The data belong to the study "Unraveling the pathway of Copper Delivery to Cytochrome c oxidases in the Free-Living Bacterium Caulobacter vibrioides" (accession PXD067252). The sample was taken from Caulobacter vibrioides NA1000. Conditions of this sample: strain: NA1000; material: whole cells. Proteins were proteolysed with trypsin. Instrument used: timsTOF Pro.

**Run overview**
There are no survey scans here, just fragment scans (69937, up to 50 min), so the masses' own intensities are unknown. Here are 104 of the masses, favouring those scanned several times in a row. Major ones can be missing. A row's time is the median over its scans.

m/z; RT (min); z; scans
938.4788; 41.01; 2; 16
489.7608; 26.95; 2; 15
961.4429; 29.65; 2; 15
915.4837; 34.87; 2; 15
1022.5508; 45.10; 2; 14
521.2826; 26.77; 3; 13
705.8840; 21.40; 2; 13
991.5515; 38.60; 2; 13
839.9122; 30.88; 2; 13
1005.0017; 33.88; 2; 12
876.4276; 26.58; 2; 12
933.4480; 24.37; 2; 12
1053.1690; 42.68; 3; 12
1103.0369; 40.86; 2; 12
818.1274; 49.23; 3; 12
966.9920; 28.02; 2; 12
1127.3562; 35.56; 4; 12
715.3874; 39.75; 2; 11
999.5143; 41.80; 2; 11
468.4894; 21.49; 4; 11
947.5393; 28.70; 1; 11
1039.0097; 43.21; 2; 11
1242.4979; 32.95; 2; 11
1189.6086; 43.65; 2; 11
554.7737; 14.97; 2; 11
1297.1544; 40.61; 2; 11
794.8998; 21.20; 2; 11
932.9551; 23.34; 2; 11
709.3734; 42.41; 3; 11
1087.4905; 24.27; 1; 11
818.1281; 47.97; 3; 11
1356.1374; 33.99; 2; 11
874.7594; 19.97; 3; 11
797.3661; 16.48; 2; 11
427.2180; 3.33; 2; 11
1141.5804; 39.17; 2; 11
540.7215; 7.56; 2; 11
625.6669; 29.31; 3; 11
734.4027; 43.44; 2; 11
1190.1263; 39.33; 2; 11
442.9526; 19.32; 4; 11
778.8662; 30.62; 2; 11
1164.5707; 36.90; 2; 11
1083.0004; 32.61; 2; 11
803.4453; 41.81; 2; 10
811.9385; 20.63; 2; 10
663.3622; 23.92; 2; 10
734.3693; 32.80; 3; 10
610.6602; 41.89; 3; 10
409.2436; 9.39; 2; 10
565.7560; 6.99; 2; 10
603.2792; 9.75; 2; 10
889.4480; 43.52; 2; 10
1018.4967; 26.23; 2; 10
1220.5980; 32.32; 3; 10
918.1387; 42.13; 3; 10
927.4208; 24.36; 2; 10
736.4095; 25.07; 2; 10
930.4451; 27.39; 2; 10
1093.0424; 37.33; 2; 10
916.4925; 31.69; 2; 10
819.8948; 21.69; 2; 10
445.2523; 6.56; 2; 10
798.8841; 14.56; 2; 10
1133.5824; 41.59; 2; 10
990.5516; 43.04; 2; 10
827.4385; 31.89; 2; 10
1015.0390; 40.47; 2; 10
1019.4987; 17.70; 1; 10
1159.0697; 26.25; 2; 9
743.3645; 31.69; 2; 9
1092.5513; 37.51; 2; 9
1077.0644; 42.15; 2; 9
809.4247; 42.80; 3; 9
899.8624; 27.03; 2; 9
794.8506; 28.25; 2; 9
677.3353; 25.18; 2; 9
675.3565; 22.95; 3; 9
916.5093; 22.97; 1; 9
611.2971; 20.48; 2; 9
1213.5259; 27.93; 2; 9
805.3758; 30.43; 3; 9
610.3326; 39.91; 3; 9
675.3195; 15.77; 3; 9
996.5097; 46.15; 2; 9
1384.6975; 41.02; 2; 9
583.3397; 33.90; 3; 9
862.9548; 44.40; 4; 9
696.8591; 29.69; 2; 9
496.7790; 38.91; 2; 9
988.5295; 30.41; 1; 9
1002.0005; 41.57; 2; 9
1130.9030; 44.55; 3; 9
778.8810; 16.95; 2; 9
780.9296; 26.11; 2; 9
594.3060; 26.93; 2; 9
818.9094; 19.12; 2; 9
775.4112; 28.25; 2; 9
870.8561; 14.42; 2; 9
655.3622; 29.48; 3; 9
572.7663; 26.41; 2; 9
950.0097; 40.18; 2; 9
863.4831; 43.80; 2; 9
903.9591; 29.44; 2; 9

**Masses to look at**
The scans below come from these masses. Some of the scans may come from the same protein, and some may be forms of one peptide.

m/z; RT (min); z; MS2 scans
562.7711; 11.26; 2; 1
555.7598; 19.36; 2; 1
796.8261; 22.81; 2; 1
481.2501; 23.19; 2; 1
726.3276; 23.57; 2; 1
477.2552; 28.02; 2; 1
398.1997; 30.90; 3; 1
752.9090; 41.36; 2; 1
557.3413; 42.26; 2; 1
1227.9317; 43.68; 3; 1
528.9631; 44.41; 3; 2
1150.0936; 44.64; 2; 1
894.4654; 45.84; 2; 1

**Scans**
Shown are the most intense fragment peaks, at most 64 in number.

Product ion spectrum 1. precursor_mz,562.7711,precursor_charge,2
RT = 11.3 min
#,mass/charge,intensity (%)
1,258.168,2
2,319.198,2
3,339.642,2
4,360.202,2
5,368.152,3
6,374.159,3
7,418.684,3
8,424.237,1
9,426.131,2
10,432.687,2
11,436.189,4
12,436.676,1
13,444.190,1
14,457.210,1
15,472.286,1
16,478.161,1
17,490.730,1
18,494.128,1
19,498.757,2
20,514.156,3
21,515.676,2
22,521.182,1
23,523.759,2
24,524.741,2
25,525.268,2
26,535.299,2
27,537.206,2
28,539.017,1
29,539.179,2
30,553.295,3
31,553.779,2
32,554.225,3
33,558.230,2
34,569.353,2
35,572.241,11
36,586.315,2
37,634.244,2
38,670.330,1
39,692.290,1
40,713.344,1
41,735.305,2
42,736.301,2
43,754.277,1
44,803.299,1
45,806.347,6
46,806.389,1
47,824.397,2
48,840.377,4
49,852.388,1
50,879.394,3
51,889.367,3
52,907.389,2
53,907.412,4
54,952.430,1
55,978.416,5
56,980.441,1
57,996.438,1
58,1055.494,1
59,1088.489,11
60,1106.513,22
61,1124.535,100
Proposed peptide: QRGDDYATAK - almost certain, 99%
Protein: DNA replication inhibitor toxin SocB (socB, A0A0H3CC30)
Fragment ions: {"319.198": "y3+", "553.295": "y5+", "840.377": "y8+", "457.210": "b4+", "572.241": "b5+", "735.305": "b6+", "368.152": "b6++", "806.347": "b7+", "907.389": "b8+", "978.416": "b9+", "554.225": "b5-H2O+", "889.367": "b8-H2O+", "879.394": "a8+", "1124.535": "p+"}

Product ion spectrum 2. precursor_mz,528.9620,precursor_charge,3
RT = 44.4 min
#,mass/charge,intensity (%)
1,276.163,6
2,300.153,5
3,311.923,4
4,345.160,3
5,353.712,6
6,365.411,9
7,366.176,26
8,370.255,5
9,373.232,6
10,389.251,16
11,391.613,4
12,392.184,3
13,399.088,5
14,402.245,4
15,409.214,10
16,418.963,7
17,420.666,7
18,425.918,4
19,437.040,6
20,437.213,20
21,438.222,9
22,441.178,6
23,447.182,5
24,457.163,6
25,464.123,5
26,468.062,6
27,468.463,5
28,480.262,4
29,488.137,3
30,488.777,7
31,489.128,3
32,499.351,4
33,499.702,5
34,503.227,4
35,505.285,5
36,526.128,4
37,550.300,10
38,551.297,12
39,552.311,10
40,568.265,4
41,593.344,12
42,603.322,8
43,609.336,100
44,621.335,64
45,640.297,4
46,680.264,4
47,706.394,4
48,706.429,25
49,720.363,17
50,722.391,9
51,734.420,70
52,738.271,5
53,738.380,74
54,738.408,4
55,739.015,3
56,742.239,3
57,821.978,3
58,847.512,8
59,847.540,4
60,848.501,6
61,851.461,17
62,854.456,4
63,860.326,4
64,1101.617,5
Proposed peptide: LDHALALLEGYLTR - almost certain, 99%
Protein: TetR-family transcriptional regulator (CCNA_02691, A0A0H3CAH4)
Fragment ions: {"276.163": "y2+", "389.251": "y3+", "552.311": "y4+", "609.336": "y5+", "738.380": "y6+", "851.461": "y7+", "366.176": "b3+", "437.213": "b4+", "550.300": "b5+", "621.335": "b6+", "734.420": "b7+", "847.512": "b8+", "488.777": "b9++", "720.363": "y6-H2O+", "603.322": "b6-H2O+", "593.344": "a6+", "706.429": "a7+", "300.153": "internal LEG"}

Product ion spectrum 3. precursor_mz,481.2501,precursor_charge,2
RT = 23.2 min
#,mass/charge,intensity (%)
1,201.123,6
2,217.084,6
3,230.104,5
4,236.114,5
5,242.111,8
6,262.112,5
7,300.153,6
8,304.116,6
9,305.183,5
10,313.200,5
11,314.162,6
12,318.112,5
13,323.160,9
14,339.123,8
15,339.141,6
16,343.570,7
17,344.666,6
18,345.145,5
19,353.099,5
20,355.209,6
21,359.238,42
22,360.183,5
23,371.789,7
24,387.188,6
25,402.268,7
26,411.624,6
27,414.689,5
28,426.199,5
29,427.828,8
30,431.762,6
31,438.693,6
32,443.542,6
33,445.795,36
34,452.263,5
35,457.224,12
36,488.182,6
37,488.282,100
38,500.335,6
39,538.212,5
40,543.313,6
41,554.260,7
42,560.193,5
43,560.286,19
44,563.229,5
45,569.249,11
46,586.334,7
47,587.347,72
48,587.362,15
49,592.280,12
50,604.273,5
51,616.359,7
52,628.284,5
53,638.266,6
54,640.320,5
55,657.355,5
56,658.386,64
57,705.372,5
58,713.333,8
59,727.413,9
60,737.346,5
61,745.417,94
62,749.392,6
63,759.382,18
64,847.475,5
Proposed peptide: DTSAVELAR - almost certain, 99%
Protein: DUF5076 domain-containing protein (CCNA_03825, A0A0H3CDA6)
Fragment ions: {"359.238": "y3+", "488.282": "y4+", "587.347": "y5+", "658.386": "y6+", "745.417": "y7+", "217.084": "b2+", "304.116": "b3+", "727.413": "y7-H2O+", "300.153": "internal AVE", "387.188": "internal SAVE"}

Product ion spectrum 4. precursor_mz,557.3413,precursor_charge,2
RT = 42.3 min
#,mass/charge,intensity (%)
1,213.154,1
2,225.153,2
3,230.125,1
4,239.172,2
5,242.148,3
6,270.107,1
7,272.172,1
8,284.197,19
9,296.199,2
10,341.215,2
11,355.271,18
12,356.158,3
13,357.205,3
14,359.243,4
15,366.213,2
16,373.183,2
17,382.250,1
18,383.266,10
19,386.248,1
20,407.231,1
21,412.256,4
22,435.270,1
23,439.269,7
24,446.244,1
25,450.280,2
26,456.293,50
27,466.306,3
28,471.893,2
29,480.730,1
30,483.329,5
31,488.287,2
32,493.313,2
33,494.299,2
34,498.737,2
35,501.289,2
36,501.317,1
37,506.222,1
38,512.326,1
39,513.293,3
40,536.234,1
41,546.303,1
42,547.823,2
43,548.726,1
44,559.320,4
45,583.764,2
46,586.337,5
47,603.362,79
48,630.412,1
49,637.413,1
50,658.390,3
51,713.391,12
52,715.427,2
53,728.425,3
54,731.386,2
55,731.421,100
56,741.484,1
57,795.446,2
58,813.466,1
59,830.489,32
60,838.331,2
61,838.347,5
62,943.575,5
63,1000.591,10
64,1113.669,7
Proposed peptide: LGLVQFPALR - almost certain, 99%
Protein: DNA replication inhibitor toxin SocB (socB, A0A0H3CC30)
Fragment ions: {"359.243": "y3+", "456.293": "y4+", "603.362": "y5+", "731.421": "y6+", "366.213": "y6++", "830.489": "y7+", "943.575": "y8+", "1000.591": "y9+", "284.197": "b3+", "383.266": "b4+", "658.390": "b6+", "439.269": "y4-NH3+", "586.337": "y5-NH3+", "813.466": "y7-NH3+", "407.231": "y7-NH3++", "493.313": "b5-H2O+", "494.299": "b5-NH3+", "355.271": "a4+", "488.287": "internal LVQF"}

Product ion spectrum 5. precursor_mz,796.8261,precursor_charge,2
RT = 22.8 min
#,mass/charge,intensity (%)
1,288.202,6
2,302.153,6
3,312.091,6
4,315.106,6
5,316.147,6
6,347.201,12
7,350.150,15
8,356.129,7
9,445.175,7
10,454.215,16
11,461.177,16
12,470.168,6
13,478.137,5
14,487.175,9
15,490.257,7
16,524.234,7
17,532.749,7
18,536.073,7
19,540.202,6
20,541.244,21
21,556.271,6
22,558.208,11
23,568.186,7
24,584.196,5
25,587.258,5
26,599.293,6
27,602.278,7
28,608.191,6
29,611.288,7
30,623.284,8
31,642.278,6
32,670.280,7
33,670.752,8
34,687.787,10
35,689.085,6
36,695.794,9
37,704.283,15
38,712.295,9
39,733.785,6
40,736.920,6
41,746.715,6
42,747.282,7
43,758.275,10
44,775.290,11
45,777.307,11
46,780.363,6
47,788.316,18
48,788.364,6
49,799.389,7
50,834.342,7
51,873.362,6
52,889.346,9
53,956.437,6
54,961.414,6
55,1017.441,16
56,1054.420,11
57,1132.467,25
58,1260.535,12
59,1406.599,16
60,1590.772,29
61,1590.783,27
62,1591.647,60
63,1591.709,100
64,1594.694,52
Proposed peptide: MSNQDQANYSC[Carbamidomethyl]FK - almost certain, 99%
Protein: Delta 3,5-delta2,4-dienoyl-CoA isomerase (CCNA_00358, A0A0H3C541)
Fragment ions: {"454.215": "y3+", "541.244": "y4+", "1017.441": "y8+", "1132.467": "y9+", "1260.535": "y10+", "687.787": "y11++", "461.177": "b4+", "775.290": "b7+", "889.346": "b8+", "558.208": "b5-H2O+", "758.275": "b7-NH3+", "788.316": "p-NH3++"}

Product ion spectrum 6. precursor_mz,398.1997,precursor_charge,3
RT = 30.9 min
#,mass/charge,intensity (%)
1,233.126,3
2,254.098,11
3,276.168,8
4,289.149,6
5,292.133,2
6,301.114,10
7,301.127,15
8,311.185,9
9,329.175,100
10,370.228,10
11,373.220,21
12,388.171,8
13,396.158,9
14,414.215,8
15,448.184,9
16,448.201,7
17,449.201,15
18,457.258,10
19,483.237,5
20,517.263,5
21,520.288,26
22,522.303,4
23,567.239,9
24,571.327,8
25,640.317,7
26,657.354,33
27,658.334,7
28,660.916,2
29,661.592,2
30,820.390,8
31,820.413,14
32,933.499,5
Proposed peptide: GAMLYHFPTR - highly likely, 90%
Protein: AcrR-family transcriptional regulator (CCNA_03453, A0A0H3CD48)
Fragment ions: {"276.168": "y2+", "373.220": "y3+", "520.288": "y4+", "657.354": "y5+", "329.175": "y5++", "820.413": "y6+", "933.499": "y7+", "820.390": "b7+", "640.317": "y5-NH3+", "414.215": "internal LYH", "448.201": "internal YHF", "483.237": "internal HFPT"}

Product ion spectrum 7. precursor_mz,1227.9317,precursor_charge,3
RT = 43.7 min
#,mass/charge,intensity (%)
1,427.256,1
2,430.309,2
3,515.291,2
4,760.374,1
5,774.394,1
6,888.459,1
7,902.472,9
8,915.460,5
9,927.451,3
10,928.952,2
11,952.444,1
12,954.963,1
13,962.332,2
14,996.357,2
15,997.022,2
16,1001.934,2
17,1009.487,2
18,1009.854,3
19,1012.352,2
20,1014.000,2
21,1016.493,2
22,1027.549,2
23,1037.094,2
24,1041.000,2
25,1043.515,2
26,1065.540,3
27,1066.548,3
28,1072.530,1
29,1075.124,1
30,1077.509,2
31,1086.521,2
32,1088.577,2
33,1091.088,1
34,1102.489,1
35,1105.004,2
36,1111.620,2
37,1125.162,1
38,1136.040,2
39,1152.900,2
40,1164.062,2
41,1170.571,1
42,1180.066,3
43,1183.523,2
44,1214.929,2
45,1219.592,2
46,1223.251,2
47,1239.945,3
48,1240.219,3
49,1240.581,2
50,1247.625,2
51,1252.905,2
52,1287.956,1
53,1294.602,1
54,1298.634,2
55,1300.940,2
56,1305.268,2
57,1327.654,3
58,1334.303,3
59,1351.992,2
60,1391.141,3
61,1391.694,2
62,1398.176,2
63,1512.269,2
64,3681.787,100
Proposed peptide: DLVVSM[Oxidation]LNQATGLHC[Carbamidomethyl]PTPEGAFYVYPSC[Carbamidomethyl]AGLIGK - highly likely, 90%
Protein: Aminotransferase (CCNA_01603, A0A0H3C8I0)
Fragment ions: {"430.309": "y4+", "902.472": "y9+", "1065.540": "y10+", "1327.654": "y12+", "1014.000": "y19++", "427.256": "b4+", "774.394": "b7+", "888.459": "b8+", "1016.493": "b9+", "927.451": "b17++", "1170.571": "b11-H2O+", "3681.787": "p+", "1066.548": "y10+ isotope"}

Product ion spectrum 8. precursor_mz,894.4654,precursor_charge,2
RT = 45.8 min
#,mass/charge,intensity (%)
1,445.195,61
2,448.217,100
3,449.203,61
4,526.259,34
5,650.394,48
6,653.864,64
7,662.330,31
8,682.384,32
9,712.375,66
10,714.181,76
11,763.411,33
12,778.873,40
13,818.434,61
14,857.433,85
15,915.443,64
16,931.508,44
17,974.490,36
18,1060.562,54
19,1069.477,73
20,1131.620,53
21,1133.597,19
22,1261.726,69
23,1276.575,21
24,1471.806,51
Proposed peptide: DVETVLAELGVTLDEGK - highly likely, 90%
Protein: GTPase HflX (hflX, A0A0H3C7H6)
Fragment ions: {"662.330": "y6+", "818.434": "y8+", "931.508": "y9+", "1060.562": "y10+", "445.195": "b4+", "857.433": "b8+", "526.259": "b5-H2O+"}

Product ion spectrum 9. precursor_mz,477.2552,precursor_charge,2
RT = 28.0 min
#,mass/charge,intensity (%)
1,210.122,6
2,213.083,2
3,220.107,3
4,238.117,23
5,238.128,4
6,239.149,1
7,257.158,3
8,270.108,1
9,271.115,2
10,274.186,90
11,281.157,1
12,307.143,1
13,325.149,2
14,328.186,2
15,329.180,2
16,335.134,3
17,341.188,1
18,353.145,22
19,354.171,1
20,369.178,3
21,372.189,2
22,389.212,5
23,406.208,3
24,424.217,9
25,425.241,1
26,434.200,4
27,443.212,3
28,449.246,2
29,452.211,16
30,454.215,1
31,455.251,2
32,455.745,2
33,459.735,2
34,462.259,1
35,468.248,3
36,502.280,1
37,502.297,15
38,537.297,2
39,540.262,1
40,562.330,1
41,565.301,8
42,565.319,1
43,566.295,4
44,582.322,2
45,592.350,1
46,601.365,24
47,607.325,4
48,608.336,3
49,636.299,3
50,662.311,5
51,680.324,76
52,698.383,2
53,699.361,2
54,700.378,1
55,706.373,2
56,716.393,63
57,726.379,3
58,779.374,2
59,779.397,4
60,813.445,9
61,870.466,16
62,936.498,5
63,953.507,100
Proposed peptide: none found

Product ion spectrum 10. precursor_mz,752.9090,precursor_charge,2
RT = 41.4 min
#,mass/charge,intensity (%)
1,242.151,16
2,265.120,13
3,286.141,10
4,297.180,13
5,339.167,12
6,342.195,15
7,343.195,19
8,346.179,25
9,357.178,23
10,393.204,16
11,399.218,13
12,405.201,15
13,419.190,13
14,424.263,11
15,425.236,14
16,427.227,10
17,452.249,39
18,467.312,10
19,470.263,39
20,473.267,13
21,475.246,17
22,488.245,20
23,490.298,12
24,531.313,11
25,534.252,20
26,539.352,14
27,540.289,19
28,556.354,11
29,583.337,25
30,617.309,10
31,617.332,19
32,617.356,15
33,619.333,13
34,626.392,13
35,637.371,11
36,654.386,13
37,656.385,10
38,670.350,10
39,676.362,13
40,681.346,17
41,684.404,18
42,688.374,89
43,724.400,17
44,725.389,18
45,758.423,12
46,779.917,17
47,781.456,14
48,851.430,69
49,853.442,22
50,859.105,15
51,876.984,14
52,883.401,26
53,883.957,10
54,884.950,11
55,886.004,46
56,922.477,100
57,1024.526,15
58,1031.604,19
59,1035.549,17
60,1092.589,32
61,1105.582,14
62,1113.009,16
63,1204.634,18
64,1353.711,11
Proposed peptide: LQVELARLDYER - highly likely, 90%
Protein: GTPase HflX (hflX, A0A0H3C7H6)
Fragment ions: {"851.430": "y6+", "922.477": "y7+", "1035.549": "y8+", "242.151": "b2+", "470.263": "b4+", "583.337": "b5+", "654.386": "b6+", "452.249": "b4-H2O+", "626.392": "a6+", "339.167": "internal QVE-H2O", "357.178": "internal QVE"}

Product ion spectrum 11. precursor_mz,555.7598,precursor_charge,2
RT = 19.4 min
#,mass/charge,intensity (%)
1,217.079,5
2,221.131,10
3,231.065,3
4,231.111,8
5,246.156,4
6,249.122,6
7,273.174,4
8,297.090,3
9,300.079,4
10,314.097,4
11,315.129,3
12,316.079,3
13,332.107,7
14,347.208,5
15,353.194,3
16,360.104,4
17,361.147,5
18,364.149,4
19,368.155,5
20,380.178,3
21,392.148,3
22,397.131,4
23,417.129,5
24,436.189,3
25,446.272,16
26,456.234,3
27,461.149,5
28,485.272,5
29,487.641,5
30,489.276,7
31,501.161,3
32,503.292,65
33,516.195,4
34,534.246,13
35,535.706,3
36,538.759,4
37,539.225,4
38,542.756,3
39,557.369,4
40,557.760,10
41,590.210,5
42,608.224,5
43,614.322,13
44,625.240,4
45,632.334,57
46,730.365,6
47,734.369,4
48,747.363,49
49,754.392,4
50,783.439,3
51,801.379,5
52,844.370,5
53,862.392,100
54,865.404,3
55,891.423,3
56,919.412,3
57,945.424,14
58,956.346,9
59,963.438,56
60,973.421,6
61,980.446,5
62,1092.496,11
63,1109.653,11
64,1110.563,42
Proposed peptide: FTDDEGVTAR - almost certain, 99%
Protein: Delta 3,5-delta2,4-dienoyl-CoA isomerase (CCNA_00358, A0A0H3C541)
Fragment ions: {"246.156": "y2+", "347.208": "y3+", "446.272": "y4+", "503.292": "y5+", "632.334": "y6+", "747.363": "y7+", "862.392": "y8+", "963.438": "y9+", "249.122": "b2+", "364.149": "b3+", "608.224": "b5+", "614.322": "y6-H2O+", "844.370": "y8-H2O+", "945.424": "y9-H2O+", "231.111": "b2-H2O+", "590.210": "b5-H2O+", "221.131": "a2+", "314.097": "internal TDD-H2O", "332.107": "internal TDD", "360.104": "internal DDE", "417.129": "internal DDEG", "461.149": "internal TDDE"}

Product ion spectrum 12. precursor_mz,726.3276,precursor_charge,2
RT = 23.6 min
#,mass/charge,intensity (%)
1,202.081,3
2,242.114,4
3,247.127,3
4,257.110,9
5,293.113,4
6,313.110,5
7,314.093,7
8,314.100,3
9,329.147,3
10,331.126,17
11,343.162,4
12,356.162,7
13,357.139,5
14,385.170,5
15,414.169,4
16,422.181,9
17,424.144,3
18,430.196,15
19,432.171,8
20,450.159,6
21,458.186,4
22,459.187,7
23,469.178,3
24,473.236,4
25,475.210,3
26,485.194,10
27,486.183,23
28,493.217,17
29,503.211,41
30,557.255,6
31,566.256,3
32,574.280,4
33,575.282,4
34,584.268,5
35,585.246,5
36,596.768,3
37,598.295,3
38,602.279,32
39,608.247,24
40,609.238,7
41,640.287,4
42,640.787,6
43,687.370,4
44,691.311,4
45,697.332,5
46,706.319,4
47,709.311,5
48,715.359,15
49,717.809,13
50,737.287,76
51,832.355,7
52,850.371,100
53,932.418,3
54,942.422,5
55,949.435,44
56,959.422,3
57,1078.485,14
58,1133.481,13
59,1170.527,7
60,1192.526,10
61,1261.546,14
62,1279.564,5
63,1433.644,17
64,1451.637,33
Proposed peptide: ATSNEVLEDAC[Carbamidomethyl]SR - almost certain, 99%
Protein: Aminotransferase (CCNA_01603, A0A0H3C8I0)
Fragment ions: {"422.181": "y3+", "493.217": "y4+", "608.247": "y5+", "737.287": "y6+", "850.371": "y7+", "949.435": "y8+", "1078.485": "y9+", "1192.526": "y10+", "596.768": "y10++", "1279.564": "y11+", "640.287": "y11++", "503.211": "b5+", "602.279": "b6+", "715.359": "b7+", "959.422": "b9+", "475.210": "y4-H2O+", "832.355": "y7-H2O+", "932.418": "y8-NH3+", "1261.546": "y11-H2O+", "242.114": "b3-H2O+", "356.162": "b4-H2O+", "357.139": "b4-NH3+", "485.194": "b5-H2O+", "486.183": "b5-NH3+", "584.268": "b6-H2O+", "585.246": "b6-NH3+", "574.280": "a6+", "687.370": "a7+", "717.809": "p-NH3++", "1451.637": "p+", "202.081": "internal SN", "331.126": "internal SNE", "343.162": "internal NEV", "430.196": "internal SNEV", "432.171": "internal TSNE", "640.787": "y11++ isotope"}

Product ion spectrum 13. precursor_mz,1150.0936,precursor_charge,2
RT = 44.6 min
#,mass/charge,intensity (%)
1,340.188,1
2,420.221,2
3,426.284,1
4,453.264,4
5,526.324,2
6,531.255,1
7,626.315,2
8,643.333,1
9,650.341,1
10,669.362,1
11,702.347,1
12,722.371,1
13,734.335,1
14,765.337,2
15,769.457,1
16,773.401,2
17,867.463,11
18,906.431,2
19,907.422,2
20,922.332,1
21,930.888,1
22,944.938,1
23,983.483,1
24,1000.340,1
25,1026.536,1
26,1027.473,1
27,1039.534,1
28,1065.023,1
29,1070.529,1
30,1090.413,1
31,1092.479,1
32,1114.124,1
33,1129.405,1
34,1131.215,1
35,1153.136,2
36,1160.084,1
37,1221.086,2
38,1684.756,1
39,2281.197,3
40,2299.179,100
Proposed peptide: LPELTNAQPSLLSLGDTEWSK - highly likely, 90%
Protein: DNA replication inhibitor toxin SocB (socB, A0A0H3CC30)
Fragment ions: {"420.221": "y3+", "765.337": "y6+", "340.188": "b3+", "453.264": "b4+", "867.463": "b8+", "531.255": "y4-H2O+", "650.341": "b6-H2O+", "722.371": "b7-NH3+", "2299.179": "p+"}

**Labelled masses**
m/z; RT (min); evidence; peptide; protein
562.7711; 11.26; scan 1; QRGDDYATAK; socB
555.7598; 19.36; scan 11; FTDDEGVTAR; Delta 3,5-delta2,4-dienoyl-CoA isomerase (A0A0H3C541)
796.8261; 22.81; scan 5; MSNQDQANYSC[Carbamidomethyl]FK; Delta 3,5-delta2,4-dienoyl-CoA isomerase (A0A0H3C541)
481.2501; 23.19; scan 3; DTSAVELAR; DUF5076 domain-containing protein (A0A0H3CDA6)
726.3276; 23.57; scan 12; ATSNEVLEDAC[Carbamidomethyl]SR; Aminotransferase (A0A0H3C8I0)
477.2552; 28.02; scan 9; not assigned; -
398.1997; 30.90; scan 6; GAMLYHFPTR; AcrR-family transcriptional regulator (A0A0H3CD48)
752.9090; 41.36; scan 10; LQVELARLDYER; hflX
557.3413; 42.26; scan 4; LGLVQFPALR; socB
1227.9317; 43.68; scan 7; DLVVSM[Oxidation]LNQATGLHC[Carbamidomethyl]PTPEGAFYVYPSC[Carbamidomethyl]AGLIGK; Aminotransferase (A0A0H3C8I0)
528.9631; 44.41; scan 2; LDHALALLEGYLTR; TetR-family transcriptional regulator (A0A0H3CAH4)
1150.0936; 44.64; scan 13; LPELTNAQPSLLSLGDTEWSK; socB
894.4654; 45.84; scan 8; DVETVLAELGVTLDEGK; hflX

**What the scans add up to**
- Scans 1, 4 and 13: 3 peptides of DNA replication inhibitor toxin SocB (socB, A0A0H3CC30). These scans cover residues 45-65 and 161-180 of its 237 residues.
- Scans 5 and 11: 2 peptides of Delta 3,5-delta2,4-dienoyl-CoA isomerase (CCNA_00358, A0A0H3C541). These scans cover residues 1-13 and 76-85 of its 286 residues.
- Scans 7 and 12: 2 peptides of Aminotransferase (CCNA_01603, A0A0H3C8I0). These scans cover residues 303-336 and 379-391 of its 400 residues.
- Scans 8 and 10: 2 peptides of GTPase HflX (hflX, A0A0H3C7H6). These scans cover residues 137-148 and 313-329 of its 446 residues.